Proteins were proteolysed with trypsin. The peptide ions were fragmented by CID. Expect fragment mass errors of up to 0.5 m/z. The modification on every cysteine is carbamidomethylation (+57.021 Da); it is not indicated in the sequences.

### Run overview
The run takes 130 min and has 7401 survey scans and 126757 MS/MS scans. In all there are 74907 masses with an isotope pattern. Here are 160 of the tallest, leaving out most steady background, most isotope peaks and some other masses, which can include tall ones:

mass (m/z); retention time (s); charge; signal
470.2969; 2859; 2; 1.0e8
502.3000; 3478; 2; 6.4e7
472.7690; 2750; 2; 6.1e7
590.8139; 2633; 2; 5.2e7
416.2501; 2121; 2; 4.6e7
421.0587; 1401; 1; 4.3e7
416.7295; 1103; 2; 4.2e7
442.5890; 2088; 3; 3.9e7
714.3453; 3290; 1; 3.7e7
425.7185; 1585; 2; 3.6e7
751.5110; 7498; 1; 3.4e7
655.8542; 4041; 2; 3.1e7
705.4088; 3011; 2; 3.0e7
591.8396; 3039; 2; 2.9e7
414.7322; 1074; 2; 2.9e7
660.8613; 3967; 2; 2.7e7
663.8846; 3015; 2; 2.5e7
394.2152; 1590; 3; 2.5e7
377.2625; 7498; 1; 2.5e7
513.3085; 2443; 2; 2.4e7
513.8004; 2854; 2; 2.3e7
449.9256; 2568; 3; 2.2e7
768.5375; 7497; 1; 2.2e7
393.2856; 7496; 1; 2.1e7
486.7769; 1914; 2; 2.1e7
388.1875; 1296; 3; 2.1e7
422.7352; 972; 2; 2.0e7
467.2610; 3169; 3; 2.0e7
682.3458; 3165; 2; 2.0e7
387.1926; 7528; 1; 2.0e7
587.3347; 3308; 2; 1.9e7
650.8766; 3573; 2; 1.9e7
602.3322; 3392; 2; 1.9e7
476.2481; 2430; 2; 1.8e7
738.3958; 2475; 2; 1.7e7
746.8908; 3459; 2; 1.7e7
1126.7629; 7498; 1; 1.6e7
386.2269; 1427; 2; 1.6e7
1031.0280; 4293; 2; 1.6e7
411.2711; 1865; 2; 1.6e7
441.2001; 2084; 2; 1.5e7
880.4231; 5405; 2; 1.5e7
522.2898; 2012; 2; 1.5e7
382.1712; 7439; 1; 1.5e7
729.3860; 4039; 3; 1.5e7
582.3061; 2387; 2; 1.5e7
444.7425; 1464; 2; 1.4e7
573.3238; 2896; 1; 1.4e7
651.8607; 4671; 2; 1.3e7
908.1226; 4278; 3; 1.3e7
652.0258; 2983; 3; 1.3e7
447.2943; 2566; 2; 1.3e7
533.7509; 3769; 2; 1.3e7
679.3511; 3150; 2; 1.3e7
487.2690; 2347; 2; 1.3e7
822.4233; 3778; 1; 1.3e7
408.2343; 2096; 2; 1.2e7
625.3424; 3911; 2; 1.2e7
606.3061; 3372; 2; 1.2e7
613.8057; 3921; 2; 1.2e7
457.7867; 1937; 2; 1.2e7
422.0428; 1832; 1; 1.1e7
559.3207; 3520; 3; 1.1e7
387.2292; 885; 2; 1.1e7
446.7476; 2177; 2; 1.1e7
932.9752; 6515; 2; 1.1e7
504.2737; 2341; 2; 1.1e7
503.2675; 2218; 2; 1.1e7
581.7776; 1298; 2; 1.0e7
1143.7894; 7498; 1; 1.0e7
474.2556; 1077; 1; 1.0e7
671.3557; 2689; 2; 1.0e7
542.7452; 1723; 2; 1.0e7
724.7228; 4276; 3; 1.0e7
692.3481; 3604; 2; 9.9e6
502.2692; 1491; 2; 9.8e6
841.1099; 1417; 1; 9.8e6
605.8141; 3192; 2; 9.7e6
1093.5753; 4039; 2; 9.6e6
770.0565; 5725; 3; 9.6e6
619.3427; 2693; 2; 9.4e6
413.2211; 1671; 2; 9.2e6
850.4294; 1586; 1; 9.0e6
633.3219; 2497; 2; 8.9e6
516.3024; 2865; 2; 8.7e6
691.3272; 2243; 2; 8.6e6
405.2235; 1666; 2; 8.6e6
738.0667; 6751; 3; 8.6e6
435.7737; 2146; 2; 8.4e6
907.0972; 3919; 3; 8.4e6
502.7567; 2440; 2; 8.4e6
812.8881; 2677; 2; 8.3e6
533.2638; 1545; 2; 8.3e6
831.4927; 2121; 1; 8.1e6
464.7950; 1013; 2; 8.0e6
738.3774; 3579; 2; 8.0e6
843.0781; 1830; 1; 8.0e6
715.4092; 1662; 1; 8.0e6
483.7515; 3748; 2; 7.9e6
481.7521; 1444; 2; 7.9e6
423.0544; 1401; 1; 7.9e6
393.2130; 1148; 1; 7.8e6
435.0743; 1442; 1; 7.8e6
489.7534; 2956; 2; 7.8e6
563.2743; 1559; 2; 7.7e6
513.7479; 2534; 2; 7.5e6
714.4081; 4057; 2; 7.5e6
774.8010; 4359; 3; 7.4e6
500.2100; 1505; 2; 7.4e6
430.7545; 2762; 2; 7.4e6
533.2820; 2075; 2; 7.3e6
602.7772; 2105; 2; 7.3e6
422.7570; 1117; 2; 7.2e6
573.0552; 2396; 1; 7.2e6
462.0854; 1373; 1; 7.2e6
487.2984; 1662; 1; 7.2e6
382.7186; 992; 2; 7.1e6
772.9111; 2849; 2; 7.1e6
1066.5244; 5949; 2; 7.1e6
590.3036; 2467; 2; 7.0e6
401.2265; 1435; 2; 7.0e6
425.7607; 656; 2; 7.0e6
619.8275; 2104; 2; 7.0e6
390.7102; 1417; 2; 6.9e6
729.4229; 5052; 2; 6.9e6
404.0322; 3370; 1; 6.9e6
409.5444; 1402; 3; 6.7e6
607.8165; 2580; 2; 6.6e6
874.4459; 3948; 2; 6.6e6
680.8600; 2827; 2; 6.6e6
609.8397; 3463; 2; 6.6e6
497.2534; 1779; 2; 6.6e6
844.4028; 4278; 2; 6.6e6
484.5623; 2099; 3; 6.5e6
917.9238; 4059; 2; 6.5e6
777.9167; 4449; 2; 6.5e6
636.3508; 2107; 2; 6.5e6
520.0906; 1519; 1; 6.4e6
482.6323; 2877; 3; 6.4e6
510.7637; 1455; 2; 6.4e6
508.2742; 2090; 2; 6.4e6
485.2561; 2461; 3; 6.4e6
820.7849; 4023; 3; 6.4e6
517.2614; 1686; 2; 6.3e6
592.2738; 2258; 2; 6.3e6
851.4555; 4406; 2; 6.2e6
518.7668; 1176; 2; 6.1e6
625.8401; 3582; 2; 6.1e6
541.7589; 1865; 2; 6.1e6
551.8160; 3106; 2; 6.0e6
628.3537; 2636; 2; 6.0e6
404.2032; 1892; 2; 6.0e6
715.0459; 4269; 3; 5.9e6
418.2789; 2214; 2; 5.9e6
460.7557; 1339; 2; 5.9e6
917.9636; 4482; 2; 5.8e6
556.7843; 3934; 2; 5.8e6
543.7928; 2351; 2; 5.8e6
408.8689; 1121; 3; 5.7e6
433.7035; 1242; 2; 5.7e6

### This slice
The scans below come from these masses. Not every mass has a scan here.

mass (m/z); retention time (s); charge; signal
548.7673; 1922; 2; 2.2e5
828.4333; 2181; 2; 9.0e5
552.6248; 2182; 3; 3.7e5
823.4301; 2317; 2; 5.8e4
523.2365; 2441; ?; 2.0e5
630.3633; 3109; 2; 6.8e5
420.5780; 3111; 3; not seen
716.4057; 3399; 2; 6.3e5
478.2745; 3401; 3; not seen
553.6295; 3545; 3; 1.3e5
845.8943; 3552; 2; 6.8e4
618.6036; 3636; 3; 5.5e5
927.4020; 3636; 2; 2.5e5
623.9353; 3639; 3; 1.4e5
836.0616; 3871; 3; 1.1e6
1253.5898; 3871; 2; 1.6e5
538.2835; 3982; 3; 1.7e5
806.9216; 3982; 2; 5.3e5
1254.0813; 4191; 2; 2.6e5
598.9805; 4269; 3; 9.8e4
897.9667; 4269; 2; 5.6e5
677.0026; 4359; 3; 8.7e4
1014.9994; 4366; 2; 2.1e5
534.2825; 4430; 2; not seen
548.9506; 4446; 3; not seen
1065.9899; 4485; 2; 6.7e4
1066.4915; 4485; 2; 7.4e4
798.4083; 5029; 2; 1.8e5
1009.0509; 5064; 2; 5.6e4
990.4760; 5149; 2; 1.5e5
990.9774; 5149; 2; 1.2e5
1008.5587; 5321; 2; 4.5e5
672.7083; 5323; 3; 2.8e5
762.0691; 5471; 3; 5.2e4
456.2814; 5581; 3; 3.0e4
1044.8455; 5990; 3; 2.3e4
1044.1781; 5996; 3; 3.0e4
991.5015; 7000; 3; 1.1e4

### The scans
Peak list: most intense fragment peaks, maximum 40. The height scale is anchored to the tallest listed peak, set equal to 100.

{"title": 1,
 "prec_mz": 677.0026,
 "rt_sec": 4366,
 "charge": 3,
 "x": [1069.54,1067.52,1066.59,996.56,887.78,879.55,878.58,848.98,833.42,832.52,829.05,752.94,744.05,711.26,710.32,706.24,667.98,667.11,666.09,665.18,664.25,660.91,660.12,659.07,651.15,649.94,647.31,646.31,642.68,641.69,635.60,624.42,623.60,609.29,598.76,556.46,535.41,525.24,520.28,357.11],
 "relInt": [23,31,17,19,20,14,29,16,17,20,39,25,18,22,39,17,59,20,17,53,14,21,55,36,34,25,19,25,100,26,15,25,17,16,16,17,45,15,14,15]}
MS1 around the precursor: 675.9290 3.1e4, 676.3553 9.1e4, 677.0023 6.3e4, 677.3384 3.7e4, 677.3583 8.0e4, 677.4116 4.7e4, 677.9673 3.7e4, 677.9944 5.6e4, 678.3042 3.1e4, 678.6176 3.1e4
Fragment assignments: 660.12: b13^2 | 710.32: y6 | 878.58: y16-18^2 | 752.94: y13^2 | 711.26: y6 13C | 887.78: y16^2 | 609.29: y5 | 848.98: b16^2 | 525.24: b6
Top candidate: AALVGLYQDGSMLTFEGEK
Certainty: tentative, 60%

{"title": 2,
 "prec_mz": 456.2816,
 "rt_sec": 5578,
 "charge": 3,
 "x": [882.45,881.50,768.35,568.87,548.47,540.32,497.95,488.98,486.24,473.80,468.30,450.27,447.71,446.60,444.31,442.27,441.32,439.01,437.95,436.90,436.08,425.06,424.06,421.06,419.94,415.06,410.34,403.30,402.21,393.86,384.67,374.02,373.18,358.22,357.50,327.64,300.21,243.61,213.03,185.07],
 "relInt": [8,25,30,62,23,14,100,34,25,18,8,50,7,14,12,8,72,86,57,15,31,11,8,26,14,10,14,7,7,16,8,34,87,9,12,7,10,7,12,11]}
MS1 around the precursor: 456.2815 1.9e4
Fragment assignments: 497.95: b9^2 | 373.18: y3 | 441.32: b8^2 or b4 | 450.27: p-18^3 | 488.98: b9-18^2 | 768.35: b7 | 881.50: b8 | 486.24: y4 | 548.47: b10^2 | 540.32: b5 | 357.50: y6^2 | 213.03: b2 | 185.07: a2 | 300.21: y5^2 or a3 | 882.45: b8 13C | 468.30: y4-18 | 384.67: b7^2 | 243.61: y4^2 | 327.64: b6^2
Top candidate: VLDLVLDLLTPR
Certainty: confident, 99%

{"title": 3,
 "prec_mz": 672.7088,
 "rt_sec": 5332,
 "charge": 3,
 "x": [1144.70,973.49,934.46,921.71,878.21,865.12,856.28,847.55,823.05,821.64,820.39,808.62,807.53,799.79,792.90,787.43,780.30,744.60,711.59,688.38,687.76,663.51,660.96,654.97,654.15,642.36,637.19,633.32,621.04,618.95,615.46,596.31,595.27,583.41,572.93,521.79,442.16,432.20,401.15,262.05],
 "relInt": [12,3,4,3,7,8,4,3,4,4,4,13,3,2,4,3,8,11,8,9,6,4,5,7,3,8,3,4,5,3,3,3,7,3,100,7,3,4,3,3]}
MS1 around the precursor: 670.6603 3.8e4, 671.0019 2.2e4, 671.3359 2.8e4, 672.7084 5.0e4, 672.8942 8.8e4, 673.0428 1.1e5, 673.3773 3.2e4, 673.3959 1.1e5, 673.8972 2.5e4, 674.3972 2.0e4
Fragment assignments: 808.62: y16^2 | 744.60: y14^2 | 642.36: b7 | 865.12: y17^2 | 711.59: b15^2 | 780.30: y7 | 595.27: y5 | 878.21: b18^2 | 687.76: y13^2 | 432.20: y4 | 792.90: b16^2 | 820.39: b9-18 | 821.64: b17^2 | 596.31: y5 13C | 583.41: b12^2 | 618.95: b13^2 | 401.15: b4 | 262.05: y2
Top candidate: SSILGALPVDVIANAYGISR
Certainty: fairly confident, 90%

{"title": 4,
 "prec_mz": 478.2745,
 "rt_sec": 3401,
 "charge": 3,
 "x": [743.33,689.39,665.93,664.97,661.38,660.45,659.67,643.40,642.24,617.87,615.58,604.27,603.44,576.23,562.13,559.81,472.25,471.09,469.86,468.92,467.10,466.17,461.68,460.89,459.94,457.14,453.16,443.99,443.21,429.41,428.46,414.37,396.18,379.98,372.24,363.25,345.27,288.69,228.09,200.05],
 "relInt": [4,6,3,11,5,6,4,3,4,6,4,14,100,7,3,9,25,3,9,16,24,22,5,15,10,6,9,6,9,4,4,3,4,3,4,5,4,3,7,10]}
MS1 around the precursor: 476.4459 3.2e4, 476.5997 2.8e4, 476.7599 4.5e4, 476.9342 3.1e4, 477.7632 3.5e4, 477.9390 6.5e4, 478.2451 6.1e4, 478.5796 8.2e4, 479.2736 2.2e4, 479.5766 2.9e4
Fragment assignments: 472.25: p-18^3 | 200.05: b4^2 | 453.16: y8^2 | 576.23: y5 | 689.39: y6 | 743.33: b7 | 372.24: b7^2 | 345.27: y6^2
Top candidate: IATLQSEITSLQK selected as M+1
Certainty: tentative, 55%

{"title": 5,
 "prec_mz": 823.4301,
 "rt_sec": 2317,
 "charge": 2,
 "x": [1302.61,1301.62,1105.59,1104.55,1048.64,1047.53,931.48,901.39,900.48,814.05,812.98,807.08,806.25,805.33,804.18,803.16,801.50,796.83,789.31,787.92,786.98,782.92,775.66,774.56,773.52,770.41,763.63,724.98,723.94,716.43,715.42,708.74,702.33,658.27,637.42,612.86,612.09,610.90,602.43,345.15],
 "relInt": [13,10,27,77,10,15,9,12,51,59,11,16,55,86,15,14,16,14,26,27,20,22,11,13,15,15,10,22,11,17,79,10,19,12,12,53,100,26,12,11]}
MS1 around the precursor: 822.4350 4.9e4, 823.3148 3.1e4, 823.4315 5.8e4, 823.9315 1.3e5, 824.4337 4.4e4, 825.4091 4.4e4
Fragment assignments: 715.42: y7 | 1104.55: y11 | 814.05: p-18^2 | 900.48: y9 | 1105.59: y11 13C | 702.33: y14^2 | 716.43: y7 13C | 1047.53: y10 | 602.43: y12^2 | 901.39: y9 13C | 345.15: y3 | 1301.62: b13 | 1048.64: y10 13C | 931.48: b9
Top candidate: IEEAVGFGKPSADVAR
Certainty: confident, 99%

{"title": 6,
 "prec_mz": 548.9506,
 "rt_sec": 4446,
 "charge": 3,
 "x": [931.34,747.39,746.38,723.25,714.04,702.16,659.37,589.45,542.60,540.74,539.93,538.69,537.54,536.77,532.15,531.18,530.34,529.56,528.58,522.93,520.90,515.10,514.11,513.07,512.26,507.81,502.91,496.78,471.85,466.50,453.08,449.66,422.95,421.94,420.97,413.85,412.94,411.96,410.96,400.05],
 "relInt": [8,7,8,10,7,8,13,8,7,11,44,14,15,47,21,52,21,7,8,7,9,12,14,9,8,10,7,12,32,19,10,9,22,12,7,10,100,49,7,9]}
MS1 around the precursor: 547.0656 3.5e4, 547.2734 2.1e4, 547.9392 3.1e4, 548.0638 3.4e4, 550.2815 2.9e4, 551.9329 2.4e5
Fragment assignments: no ion series assigned
Top candidate: no reliable match

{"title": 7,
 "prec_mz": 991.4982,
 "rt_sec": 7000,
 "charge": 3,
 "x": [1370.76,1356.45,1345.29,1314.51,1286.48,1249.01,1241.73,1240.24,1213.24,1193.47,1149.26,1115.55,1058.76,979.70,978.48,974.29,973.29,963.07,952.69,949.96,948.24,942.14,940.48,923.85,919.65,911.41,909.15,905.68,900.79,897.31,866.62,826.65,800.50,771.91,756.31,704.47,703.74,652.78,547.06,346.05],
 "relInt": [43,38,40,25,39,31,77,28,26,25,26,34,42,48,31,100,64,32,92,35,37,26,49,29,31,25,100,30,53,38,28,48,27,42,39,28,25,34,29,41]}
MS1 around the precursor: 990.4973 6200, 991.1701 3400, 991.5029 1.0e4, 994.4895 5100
Fragment assignments: no ion series assigned
Top candidate: no peptide assigned

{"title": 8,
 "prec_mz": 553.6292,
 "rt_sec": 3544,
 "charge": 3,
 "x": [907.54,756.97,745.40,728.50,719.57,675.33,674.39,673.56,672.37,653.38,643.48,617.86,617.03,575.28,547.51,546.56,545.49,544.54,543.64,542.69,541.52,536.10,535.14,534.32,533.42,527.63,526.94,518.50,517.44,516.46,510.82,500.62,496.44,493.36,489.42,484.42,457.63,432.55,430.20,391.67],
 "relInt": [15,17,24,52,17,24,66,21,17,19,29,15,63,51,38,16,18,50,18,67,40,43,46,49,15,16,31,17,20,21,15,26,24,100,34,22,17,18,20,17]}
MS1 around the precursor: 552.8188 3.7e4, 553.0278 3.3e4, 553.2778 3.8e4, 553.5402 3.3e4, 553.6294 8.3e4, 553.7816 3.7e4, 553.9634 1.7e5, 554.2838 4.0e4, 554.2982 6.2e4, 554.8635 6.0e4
Fragment assignments: 493.36: b9^2 | 542.69: b10^2 | 674.39: y6 | 728.50: b13^2 | 575.28: y5 | 547.51: y10^2 | 745.40: y7 | 675.33: y6 13C | 484.42: b9-18^2 | 430.20: y8^2 | 653.38: b6 | 719.57: b13-18^2 | 756.97: b14^2 | 457.63: b8^2 | 391.67: b7-18^2
Top candidate: HLTTLSFNAVEELGK
Certainty: confident, 99%

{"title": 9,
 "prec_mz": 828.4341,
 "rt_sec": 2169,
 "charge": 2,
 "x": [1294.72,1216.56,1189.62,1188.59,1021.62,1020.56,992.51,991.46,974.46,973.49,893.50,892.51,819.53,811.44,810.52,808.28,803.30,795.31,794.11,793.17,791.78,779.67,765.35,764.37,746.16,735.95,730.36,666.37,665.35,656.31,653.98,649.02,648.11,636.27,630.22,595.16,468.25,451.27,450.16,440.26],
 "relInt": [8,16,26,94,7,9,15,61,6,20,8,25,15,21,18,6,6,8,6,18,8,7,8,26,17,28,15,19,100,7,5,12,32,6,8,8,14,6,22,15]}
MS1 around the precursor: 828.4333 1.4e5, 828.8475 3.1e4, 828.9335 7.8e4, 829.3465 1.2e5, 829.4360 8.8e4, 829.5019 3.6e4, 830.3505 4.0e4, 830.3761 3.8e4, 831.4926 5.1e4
Fragment assignments: 665.35: y7 | 1188.59: y14 | 991.46: b14 | 735.95: y18^2 | 764.37: b11 or y8 | 1189.62: y14 13C | 892.51: y10 | 450.16: b7-18 | 973.49: b14-18 | 666.37: y7 13C | 793.17: y20^2 | 1216.56: b17 | 819.53: p-18^2 | 440.26: y4 | 992.51: b14 13C | 468.25: b7 | 1020.56: y12 | 893.50: y10 13C | 630.22: y15^2 | 1021.62: y12 13C | 974.46: b14-18 13C | 636.27: b9 | 803.30: b12-18 | 451.27: b7-18 13C
Top candidate: AGGPGGAPAGAGAVPGAPAPR
Certainty: fairly confident, 90%

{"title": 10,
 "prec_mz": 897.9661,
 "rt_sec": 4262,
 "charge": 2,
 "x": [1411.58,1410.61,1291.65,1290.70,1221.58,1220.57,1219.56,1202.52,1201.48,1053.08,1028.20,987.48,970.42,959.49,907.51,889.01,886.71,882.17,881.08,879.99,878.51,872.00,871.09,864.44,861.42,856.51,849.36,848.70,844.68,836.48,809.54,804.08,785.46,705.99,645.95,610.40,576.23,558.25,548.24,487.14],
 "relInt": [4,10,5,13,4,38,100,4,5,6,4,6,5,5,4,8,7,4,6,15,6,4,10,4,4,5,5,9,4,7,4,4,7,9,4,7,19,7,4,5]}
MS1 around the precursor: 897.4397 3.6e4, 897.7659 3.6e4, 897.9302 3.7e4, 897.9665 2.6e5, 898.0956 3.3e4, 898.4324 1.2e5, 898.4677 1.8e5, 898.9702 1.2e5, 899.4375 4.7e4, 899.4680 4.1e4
Fragment assignments: 1219.56: y11 | 1220.57: y11 13C | 576.23: b5 | 1290.70: y12 | 889.01: p-18^2 | 558.25: b5-18 | 610.40: y11^2 | 836.48: y7 | 1291.65: y12 13C | 959.49: b9 | 487.14: b4-18 | 548.24: a5 | 907.51: y8 | 645.95: y12^2
Top candidate: EFDLAPNTASYNLVLK
Certainty: fairly confident, 90%

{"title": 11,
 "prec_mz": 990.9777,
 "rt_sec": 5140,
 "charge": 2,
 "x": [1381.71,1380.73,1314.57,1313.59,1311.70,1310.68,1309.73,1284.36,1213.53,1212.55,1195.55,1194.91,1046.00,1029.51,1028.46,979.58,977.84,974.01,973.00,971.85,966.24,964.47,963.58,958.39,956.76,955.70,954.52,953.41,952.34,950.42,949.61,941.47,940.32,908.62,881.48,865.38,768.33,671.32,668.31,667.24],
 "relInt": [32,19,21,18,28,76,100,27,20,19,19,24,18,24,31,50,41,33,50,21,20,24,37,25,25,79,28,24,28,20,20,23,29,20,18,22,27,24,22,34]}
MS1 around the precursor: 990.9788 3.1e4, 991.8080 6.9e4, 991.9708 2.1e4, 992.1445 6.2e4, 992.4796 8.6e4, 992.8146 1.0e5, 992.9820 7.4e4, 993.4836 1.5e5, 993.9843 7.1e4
Fragment assignments: 1309.73: y11 | 1310.68: y11 13C | 667.24: y5 | 1028.46: y8 | 952.34: b9 | 768.33: b7 or y6 | 1029.51: y8 13C | 671.32: b6 | 1380.73: y12 | 1212.55: b11 or y10 | 1313.59: b12 | 881.48: y7
Top candidate: SDSYFAPALFLTPMYEK selected as M+1
Certainty: fairly confident, 90%

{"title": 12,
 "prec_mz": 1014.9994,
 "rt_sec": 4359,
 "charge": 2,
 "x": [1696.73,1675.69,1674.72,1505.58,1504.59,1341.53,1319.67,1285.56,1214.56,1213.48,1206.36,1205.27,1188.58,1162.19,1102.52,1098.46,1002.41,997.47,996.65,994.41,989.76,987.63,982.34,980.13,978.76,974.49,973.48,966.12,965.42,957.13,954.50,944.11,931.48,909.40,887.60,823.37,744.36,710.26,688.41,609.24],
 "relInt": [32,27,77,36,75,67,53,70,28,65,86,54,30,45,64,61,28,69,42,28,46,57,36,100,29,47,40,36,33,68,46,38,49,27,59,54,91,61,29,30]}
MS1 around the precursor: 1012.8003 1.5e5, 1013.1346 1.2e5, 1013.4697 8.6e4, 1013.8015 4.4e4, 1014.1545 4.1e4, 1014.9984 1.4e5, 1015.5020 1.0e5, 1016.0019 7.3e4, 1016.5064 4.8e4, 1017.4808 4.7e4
Fragment assignments: 1674.72: y15 | 1504.59: y13 | 1341.53: y12 | 1213.48: y11 | 1098.46: y10 | 710.26: y6 | 887.60: y16^2 | 823.37: y7 | 1319.67: b13 | 931.48: b9 | 954.50: y8 | 944.11: y17^2 | 1505.58: y13 13C | 1696.73: b16 | 609.24: y5 | 688.41: b7 | 1214.56: y11 13C | 1675.69: y15 13C
Top candidate: AALVGLYQDGSMLTFEGEK
Certainty: confident, 99%

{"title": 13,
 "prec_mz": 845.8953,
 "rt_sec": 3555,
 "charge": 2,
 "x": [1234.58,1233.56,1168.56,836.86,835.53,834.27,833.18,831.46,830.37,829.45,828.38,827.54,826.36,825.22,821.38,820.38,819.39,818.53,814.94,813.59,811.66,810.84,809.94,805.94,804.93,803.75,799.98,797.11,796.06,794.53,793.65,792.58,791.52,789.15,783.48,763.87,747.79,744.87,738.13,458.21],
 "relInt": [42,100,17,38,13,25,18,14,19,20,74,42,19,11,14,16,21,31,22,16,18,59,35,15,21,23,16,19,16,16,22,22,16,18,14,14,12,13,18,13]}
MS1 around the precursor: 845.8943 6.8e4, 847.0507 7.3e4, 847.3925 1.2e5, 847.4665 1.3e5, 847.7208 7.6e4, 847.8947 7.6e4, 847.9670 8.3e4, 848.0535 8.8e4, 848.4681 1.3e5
Fragment assignments: 1233.56: y11 | 1234.58: y11 13C | 836.86: p-18^2 | 834.27: y7-17 | 738.13: y6 or y13^2 | 783.48: b7 | 458.21: b4
Top candidate: TDLQPLDGLSEEDMK
Certainty: tentative, 60%

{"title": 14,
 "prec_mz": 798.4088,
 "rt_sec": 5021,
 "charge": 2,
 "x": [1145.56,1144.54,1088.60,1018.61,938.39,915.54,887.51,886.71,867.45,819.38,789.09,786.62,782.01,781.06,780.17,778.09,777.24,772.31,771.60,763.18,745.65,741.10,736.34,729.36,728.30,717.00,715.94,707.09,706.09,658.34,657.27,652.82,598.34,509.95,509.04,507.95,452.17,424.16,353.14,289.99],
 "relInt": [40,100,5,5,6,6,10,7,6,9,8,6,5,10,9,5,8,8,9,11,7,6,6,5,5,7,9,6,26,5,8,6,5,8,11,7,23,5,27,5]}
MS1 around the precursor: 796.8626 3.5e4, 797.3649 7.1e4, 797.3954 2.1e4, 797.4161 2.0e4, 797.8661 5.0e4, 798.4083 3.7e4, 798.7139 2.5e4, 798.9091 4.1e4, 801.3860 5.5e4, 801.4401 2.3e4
Fragment assignments: 1144.54: y9 | 1145.56: y9 13C | 353.14: b3 | 452.17: b4 | 509.04: y4 | 819.38: y6 | 777.24: b7 | 778.09: b7 13C | 424.16: a4
Top candidate: [Gln->pyro-Glu]-QIQVPEVFYYAQK
Certainty: fairly confident, 90%

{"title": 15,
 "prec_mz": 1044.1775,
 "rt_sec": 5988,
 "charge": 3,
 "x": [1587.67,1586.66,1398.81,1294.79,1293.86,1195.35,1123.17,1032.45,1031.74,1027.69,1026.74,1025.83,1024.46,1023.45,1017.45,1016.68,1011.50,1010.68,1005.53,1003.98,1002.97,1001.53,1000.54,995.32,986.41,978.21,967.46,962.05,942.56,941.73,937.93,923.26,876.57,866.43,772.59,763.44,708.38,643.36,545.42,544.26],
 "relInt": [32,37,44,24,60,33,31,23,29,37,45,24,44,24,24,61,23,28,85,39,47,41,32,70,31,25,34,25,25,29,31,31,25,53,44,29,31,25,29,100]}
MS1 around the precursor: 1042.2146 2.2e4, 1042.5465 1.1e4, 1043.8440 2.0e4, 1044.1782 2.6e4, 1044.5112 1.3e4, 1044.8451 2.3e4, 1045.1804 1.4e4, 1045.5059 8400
Fragment assignments: 544.26: y5 | 1293.86: b25^2 | 866.43: y16^2 | 772.59: y14^2 | 1398.81: b14 | 1586.66: b16 | 1587.67: b16 13C | 708.38: y13^2 | 923.26: y17^2 | 986.41: b19^2 | 1123.17: y21^2 | 545.42: y5 13C | 643.36: y6 | 1023.45: y19^2
Top candidate: ESLAEAVNAVTSILGMQPCEGTEVVPSNAR selected as M+1
Certainty: fairly confident, 90%

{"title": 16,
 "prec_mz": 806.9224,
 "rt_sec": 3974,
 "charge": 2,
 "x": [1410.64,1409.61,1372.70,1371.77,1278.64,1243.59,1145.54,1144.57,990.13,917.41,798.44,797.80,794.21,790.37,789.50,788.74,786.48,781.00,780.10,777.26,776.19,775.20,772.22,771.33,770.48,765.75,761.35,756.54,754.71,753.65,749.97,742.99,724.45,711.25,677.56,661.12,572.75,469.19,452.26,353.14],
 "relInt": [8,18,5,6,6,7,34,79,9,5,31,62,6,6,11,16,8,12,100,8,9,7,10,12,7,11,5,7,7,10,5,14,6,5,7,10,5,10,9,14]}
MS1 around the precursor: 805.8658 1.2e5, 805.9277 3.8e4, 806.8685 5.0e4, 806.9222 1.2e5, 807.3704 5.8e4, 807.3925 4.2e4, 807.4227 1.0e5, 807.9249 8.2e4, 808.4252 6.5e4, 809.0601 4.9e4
Against scan 14, the neutral mass is about 17.03 Da heavier. The peaks in common include scan 14's y9. Shifted by that mass: that scan's b4 to 469.19, b7 to 794.21.
Fragment assignments: 1144.57: y9 | 797.80: p-18^2 | 1145.54: y9 13C | 353.14: b3-17 | 742.99: y12^2 | 469.19: b4 | 452.26: b4-17 | 1243.59: y10 | 1371.77: y11 | 794.21: b7 | 572.75: y9^2 | 1372.70: y11 13C
Top candidate: QIQVPEVFYYAQK
Certainty: fairly confident, 90%

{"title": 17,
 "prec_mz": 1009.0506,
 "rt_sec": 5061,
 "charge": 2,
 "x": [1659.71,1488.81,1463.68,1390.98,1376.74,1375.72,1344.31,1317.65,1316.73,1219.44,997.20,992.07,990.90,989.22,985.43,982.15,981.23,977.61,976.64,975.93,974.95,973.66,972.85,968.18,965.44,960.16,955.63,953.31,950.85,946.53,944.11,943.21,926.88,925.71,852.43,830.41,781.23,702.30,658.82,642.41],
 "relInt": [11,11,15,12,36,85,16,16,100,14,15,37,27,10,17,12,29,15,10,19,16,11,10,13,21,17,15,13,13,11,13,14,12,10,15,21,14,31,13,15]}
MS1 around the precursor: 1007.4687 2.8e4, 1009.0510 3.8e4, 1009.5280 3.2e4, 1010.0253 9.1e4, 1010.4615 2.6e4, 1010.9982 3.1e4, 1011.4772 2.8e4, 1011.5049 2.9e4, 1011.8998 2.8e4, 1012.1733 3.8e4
Fragment assignments: 1375.72: y13 | 1376.74: y13 13C | 965.44: y9 | 642.41: b7 | 852.43: y8 | 1488.81: y14
Top candidate: SSILGALPVDVIAN[Deamidated]AYGISR
Certainty: leaning, 80%

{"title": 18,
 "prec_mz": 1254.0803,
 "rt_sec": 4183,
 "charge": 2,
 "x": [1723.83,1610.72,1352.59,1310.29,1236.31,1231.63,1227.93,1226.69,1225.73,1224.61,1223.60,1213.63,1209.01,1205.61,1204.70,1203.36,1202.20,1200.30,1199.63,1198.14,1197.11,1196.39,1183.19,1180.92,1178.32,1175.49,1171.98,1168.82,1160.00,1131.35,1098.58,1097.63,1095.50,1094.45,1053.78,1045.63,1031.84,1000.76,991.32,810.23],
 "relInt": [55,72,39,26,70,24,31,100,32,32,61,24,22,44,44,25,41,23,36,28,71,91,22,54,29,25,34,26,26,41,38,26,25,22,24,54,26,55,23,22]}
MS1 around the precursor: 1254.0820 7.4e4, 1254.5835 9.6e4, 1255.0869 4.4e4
Fragment assignments: 1196.39: y21^2 | 1610.72: y14 | 1223.60: y11 | 1723.83: y15 | 1000.76: y17^2 | 1352.59: y12 | 1224.61: y11 13C | 810.23: y7 | 1094.45: y10
Top candidate: N[Deamidated]GYGDYLIEEEEGLNDHNVVVK
Certainty: tentative, 50%

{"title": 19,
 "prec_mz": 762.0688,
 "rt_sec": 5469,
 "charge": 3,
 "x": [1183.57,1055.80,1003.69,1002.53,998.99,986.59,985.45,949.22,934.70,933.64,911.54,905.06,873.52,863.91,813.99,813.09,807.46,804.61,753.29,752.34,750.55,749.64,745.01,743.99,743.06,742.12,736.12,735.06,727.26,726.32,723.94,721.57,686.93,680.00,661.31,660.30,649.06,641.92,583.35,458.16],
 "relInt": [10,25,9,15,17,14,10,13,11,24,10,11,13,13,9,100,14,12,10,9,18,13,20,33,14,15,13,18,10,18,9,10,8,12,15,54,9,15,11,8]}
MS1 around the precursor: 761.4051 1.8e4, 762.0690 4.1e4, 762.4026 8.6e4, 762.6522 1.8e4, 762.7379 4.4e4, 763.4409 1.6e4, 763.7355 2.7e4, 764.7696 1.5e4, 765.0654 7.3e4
Fragment assignments: 813.09: b15^2 | 660.30: y6 | 1055.80: b20^2 | 933.64: b18-18^2 | 998.99: b19^2 | 641.92: b12^2 | 661.31: y6 13C | 1002.53: y9 | 873.52: y8 | 905.06: b17-18^2 | 583.35: b11-18^2 | 1183.57: b11 | 1003.69: y9 13C | 458.16: y4
Top candidate: APEIASQVNSWVENVTTGLIR
Certainty: fairly confident, 90%

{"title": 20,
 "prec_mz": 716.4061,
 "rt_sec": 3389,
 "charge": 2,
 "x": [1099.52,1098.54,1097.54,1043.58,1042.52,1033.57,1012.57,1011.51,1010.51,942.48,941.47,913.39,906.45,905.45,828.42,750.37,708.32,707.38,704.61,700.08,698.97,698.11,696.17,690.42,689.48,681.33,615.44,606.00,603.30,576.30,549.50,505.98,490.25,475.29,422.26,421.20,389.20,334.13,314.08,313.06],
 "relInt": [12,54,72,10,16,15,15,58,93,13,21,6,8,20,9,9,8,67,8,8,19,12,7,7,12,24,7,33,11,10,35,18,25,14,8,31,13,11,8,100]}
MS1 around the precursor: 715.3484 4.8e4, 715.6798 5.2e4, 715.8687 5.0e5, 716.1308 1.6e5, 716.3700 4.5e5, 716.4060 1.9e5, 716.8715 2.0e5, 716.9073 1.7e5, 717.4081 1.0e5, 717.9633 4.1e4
Fragment assignments: 707.38: p-18^2 | 905.45: y8 | 1033.57: y9 | 475.29: y4 | 689.48: y6 | 576.30: y5 | 906.45: y8 13C | 615.44: y11-18^2
Top candidate: IATLQSEITSLQK
Certainty: fairly confident, 90%

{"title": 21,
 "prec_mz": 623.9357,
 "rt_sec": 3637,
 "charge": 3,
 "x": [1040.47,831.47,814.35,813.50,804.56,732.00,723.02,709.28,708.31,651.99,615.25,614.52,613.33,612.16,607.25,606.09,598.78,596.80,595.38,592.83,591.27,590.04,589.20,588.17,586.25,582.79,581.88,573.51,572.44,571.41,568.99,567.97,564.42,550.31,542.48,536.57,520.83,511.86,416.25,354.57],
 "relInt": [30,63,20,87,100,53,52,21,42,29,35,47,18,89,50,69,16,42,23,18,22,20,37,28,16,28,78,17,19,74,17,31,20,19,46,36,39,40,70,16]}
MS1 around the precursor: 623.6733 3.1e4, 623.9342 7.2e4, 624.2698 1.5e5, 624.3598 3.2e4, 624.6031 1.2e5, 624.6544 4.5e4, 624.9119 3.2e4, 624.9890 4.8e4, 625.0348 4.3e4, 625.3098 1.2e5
Fragment assignments: 813.50: y13^2 | 581.88: b9^2 | 732.00: y12^2 | 708.31: y6 | 567.97: b4 | 651.99: y11^2 or b11-18^2 | 595.38: y10^2 | 709.28: y6 13C | 550.31: y4 | 354.57: y6^2
Top candidate: DEYCLCHLATGDM[Oxidation]LR
Certainty: confident, 99%

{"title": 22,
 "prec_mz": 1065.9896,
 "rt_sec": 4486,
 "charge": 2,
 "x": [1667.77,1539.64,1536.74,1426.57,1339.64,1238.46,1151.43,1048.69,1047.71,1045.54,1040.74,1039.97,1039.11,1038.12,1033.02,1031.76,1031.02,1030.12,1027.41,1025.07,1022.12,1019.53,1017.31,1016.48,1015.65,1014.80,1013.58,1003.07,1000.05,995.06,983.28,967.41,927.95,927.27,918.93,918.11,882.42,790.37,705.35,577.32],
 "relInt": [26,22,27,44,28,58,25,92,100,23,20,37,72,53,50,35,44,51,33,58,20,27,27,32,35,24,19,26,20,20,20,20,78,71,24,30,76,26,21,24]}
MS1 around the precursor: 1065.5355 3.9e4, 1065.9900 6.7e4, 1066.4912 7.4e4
Fragment assignments: 1238.46: y12 | 1426.57: y14 | 1339.64: y13 | 1536.74: b15-18 | 1019.53: y10-17 | 790.37: y8 | 1667.77: b16 | 1151.43: y11 | 577.32: y5 | 1539.64: y15 | 705.35: b6 | 1013.58: y19-18^2
Top candidate: SLYEVLSTSDDMGGVLSDDK
Certainty: fairly confident, 90%

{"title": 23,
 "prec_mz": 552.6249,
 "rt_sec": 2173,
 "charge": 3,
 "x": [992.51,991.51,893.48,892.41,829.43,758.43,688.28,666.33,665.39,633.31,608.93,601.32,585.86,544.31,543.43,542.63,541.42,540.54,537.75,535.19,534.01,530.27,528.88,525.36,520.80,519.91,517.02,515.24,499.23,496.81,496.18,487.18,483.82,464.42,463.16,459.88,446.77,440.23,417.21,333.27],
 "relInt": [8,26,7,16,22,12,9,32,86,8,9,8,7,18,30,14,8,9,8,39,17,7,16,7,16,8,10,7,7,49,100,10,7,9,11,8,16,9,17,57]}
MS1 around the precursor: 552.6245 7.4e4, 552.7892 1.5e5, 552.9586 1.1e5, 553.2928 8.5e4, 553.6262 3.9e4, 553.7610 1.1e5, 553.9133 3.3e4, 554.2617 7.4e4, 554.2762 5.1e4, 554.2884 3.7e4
The same neutral mass as scan 9, at another charge and at about the same time. Shared peaks include scan 9's b14, y4 and y7.
Fragment assignments: 496.18: b14^2 | 665.39: y7 | 333.27: y7^2 | 666.33: y7 13C | 991.51: b14 | 446.77: y10^2 or b13^2 | 892.41: b13 or y10 | 608.93: b17^2 | 440.23: y4 | 992.51: b14 13C | 585.86: y14-18^2
Top candidate: AGGPGGAPAGAGAVPGAPAPR
Certainty: tentative, 60%

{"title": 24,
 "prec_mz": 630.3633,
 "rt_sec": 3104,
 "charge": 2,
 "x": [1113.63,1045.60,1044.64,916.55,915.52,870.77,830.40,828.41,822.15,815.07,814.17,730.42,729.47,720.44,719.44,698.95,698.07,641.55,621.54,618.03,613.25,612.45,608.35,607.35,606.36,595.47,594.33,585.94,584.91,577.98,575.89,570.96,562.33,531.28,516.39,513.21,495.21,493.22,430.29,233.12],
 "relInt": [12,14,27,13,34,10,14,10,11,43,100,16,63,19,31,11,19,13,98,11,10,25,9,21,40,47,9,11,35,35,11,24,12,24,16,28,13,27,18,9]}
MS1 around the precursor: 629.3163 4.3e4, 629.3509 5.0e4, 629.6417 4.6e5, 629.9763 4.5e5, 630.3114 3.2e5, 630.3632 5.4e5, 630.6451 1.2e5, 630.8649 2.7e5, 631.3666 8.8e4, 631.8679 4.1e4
Fragment assignments: 621.54: p-18^2 | 729.47: y7 | 915.52: y9 | 513.21: b5-18 | 1044.64: y10 | 531.28: b5 or y5 | 430.29: y4 | 730.42: y7 13C | 830.40: b8 | 1045.60: y10 13C | 916.55: y9 13C | 1113.63: b11 | 828.41: y8
Top candidate: NTESVVVTGLIK
Certainty: confident, 99%

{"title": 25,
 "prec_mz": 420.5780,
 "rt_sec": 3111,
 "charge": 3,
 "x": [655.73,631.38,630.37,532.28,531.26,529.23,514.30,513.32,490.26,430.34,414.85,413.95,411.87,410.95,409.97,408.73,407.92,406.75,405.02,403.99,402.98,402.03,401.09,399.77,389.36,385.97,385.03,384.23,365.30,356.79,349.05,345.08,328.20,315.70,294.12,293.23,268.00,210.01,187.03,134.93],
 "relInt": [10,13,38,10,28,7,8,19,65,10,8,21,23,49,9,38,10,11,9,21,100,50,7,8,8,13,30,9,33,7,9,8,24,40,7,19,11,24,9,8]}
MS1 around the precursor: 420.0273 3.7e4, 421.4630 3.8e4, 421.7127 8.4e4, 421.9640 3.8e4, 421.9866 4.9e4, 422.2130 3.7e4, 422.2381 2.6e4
Fragment assignments: 315.70: y6^2 or b6^2 | 630.37: b6 or y6 | 365.30: y7^2 or b7^2 | 531.26: b5 | 513.32: y5-18 or b5-18 | 532.28: b5 13C | 430.34: y4 | 345.08: b3
Top candidate: NTESVVVTGLIK
Certainty: confident, 98%

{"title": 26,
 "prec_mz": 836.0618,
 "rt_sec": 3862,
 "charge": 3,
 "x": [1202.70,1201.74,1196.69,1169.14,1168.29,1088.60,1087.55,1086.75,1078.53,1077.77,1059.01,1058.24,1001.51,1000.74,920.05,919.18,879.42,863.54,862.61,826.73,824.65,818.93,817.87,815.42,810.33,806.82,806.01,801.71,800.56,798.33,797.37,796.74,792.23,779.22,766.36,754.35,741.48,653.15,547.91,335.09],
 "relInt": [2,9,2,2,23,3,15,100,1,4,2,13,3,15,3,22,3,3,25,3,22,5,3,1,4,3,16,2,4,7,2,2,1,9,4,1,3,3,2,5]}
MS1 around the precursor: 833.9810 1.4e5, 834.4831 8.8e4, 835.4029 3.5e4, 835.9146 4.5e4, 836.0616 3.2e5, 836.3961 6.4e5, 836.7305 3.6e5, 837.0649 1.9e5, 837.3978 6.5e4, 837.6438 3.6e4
Fragment assignments: 1086.75: y19^2 | 862.61: y15^2 | 1168.29: y20^2 | 919.18: y16^2 | 806.01: y14^2 | 1000.74: y17^2 | 1058.24: y18^2 | 779.22: y20^3 | 798.33: y21^3 | 335.09: b3 | 766.36: b7-17 | 810.33: y7 | 653.15: b6-17 | 879.42: b8-17 | 741.48: y13^2 | 1196.69: y21^2
Top candidate: NGYGDYLIEEEEGLNDHNVVVK
Certainty: confident, 99%

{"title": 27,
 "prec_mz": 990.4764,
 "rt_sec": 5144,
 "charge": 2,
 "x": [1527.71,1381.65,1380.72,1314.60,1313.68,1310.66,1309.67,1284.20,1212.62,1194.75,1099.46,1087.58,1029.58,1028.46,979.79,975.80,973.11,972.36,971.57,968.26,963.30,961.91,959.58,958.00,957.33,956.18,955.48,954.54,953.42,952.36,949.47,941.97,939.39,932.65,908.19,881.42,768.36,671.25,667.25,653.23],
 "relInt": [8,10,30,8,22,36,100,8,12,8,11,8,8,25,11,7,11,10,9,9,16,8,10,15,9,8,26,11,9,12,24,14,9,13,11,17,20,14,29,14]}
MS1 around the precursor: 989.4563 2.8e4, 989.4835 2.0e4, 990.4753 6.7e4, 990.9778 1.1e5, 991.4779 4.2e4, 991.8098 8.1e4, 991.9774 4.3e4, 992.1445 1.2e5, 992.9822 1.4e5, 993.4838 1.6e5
Fragment assignments: 1309.67: y11 | 1310.66: y11 13C | 1380.72: y12 | 667.25: y5 | 1028.46: y8 | 1313.68: b12 | 768.36: y6 or b7 | 881.42: y7 | 671.25: b6 | 653.23: b6-18 | 952.36: b9 | 1212.62: y10 or b11 | 1099.46: b10 | 1381.65: y12 13C | 953.42: b9 13C | 1029.58: y8 13C | 1314.60: b12 13C | 1527.71: y13
Top candidate: SDSYFAPALFLTPMYEK
Certainty: confident, 99%

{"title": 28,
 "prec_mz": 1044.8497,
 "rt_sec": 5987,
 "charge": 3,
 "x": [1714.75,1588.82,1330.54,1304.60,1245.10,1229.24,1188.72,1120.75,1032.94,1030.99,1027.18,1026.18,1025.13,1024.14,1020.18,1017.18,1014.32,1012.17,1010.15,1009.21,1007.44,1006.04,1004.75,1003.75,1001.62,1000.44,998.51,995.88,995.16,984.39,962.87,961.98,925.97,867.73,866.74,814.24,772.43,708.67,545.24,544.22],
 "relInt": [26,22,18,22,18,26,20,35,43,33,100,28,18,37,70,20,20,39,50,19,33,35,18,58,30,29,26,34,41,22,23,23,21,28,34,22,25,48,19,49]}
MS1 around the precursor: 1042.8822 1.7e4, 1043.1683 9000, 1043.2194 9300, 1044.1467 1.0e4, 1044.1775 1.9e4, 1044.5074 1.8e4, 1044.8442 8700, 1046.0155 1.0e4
Fragment assignments: 544.22: y5 | 708.67: y13^2 | 866.74: y16^2 | 1714.75: b17 or y16-17 | 772.43: y14^2 | 814.24: b8 | 984.39: b10 | 1014.32: y19-18^2 or y19-17^2 | 545.24: y5 13C
Top candidate: ESLAEAVNAVTSILGMQPCEGTEVVPSNAR selected as M+3
Certainty: tentative, 55%

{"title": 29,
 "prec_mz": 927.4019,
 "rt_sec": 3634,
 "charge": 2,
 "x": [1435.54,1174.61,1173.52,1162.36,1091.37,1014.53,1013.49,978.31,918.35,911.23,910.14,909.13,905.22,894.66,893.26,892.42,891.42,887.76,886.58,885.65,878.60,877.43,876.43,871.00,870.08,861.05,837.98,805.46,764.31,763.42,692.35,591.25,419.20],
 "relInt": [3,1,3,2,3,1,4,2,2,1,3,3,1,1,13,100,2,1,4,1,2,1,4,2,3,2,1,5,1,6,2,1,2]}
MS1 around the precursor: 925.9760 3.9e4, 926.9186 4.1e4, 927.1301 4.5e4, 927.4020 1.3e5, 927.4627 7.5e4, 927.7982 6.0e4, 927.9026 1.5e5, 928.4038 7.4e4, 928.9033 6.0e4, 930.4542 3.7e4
Fragment assignments: 763.42: y7 | 805.46: y13^2 | 876.43: y8 | 1013.49: y9 | 1173.52: y10 | 870.08: y14^2 | 1091.37: b8 | 1435.54: b12 | 861.05: y14-18^2 | 692.35: y6 | 1162.36: b9 | 978.31: b7 | 419.20: y3 | 591.25: y5 | 877.43: y8 13C | 1174.61: y10 13C | 1014.53: y9 13C | 764.31: y7 13C
Top candidate: DEYCLCHLATGDMLR
Certainty: confident, 99%

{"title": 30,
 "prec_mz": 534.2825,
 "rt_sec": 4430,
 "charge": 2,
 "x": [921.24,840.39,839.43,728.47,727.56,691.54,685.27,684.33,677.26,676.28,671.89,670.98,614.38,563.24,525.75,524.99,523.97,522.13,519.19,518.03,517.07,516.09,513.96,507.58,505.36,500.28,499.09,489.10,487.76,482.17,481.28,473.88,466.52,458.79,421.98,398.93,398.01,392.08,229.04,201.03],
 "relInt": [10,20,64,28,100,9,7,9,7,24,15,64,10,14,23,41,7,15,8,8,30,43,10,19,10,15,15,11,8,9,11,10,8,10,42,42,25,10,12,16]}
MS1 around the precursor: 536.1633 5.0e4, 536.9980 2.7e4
Fragment assignments: 839.43: y6 | 524.99: p-18^2 | 676.28: y5 | 840.39: y6 13C | 201.03: a2 | 563.24: y4 | 229.04: b2 | 392.08: b3 | 677.26: y5 13C
Top candidate: DLYLWMVK
Certainty: confident, 99%

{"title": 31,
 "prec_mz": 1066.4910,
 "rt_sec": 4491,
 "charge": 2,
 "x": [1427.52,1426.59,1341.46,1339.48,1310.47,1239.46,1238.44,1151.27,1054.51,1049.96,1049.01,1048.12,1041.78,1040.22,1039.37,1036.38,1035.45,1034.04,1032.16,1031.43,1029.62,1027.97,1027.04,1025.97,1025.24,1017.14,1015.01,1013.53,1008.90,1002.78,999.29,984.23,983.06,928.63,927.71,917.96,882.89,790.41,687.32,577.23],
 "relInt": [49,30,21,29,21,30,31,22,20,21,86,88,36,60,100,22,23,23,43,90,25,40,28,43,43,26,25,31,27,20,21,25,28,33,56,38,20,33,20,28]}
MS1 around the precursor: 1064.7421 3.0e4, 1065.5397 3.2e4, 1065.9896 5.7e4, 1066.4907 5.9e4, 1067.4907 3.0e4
Fragment assignments: 790.41: y8 | 1238.44: y12 | 1239.46: y12 13C | 1426.59: y14 | 1339.48: y13 | 577.23: y5 | 1036.38: y10 | 1341.46: b12 | 687.32: b6-18
Top candidate: SLYEVLSTSDDMGGVLSDDK selected as M+1
Certainty: fairly confident, 90%

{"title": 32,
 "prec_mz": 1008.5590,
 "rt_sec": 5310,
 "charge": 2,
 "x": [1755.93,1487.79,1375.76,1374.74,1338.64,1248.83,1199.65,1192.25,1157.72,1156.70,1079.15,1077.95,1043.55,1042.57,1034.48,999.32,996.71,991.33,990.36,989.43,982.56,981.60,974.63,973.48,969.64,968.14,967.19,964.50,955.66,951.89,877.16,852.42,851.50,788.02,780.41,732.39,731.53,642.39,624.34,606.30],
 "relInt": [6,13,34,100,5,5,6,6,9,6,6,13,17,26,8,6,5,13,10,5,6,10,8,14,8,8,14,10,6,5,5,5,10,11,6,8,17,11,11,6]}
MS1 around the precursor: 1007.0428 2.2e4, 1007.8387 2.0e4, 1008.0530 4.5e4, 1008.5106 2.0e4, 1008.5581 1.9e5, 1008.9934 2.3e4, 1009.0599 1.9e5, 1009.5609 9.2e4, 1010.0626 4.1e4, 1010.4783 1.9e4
Fragment assignments: 1374.74: y13 | 1375.76: y13 13C | 1487.79: y14 | 624.34: b7-18 | 642.39: b7 | 851.50: y8 | 964.50: y9 | 1034.48: b11-18 | 780.41: y7 | 852.42: y8 13C
Top candidate: SSILGALPVDVIANAYGISR
Certainty: fairly confident, 90%

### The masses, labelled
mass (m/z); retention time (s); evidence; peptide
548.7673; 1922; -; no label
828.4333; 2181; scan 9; AGGPGGAPAGAGAVPGAPAPR
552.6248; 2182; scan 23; AGGPGGAPAGAGAVPGAPAPR (uncertain)
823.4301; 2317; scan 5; IEEAVGFGKPSADVAR
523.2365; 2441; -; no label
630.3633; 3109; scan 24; NTESVVVTGLIK
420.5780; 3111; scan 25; NTESVVVTGLIK
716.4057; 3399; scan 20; IATLQSEITSLQK
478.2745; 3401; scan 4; IATLQSEITSLQK selected as M+1 (uncertain)
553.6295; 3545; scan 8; HLTTLSFNAVEELGK
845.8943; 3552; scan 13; TDLQPLDGLSEEDMK (uncertain)
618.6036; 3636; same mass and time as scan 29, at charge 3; DEYCLCHLATGDMLR
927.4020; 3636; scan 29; DEYCLCHLATGDMLR
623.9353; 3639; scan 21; DEYCLCHLATGDM[Oxidation]LR
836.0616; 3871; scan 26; NGYGDYLIEEEEGLNDHNVVVK
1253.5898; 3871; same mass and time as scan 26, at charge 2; NGYGDYLIEEEEGLNDHNVVVK
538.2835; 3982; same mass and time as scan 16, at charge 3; QIQVPEVFYYAQK
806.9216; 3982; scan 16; QIQVPEVFYYAQK
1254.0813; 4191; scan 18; N[Deamidated]GYGDYLIEEEEGLNDHNVVVK (uncertain)
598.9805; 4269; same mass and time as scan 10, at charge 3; EFDLAPNTASYNLVLK
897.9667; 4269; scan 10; EFDLAPNTASYNLVLK
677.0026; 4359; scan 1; AALVGLYQDGSMLTFEGEK (uncertain)
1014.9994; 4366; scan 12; AALVGLYQDGSMLTFEGEK
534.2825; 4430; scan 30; DLYLWMVK
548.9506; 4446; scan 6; no label
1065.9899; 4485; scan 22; SLYEVLSTSDDMGGVLSDDK
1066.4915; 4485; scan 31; SLYEVLSTSDDMGGVLSDDK selected as M+1
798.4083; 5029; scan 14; [Gln->pyro-Glu]-QIQVPEVFYYAQK
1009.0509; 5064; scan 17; SSILGALPVDVIAN[Deamidated]AYGISR (uncertain)
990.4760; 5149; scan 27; SDSYFAPALFLTPMYEK
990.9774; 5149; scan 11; SDSYFAPALFLTPMYEK selected as M+1
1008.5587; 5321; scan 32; SSILGALPVDVIANAYGISR
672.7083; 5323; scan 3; SSILGALPVDVIANAYGISR
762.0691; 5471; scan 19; APEIASQVNSWVENVTTGLIR
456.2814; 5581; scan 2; VLDLVLDLLTPR
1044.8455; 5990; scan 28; ESLAEAVNAVTSILGMQPCEGTEVVPSNAR selected as M+3 (uncertain)
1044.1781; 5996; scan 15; ESLAEAVNAVTSILGMQPCEGTEVVPSNAR selected as M+1
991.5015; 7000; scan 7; no label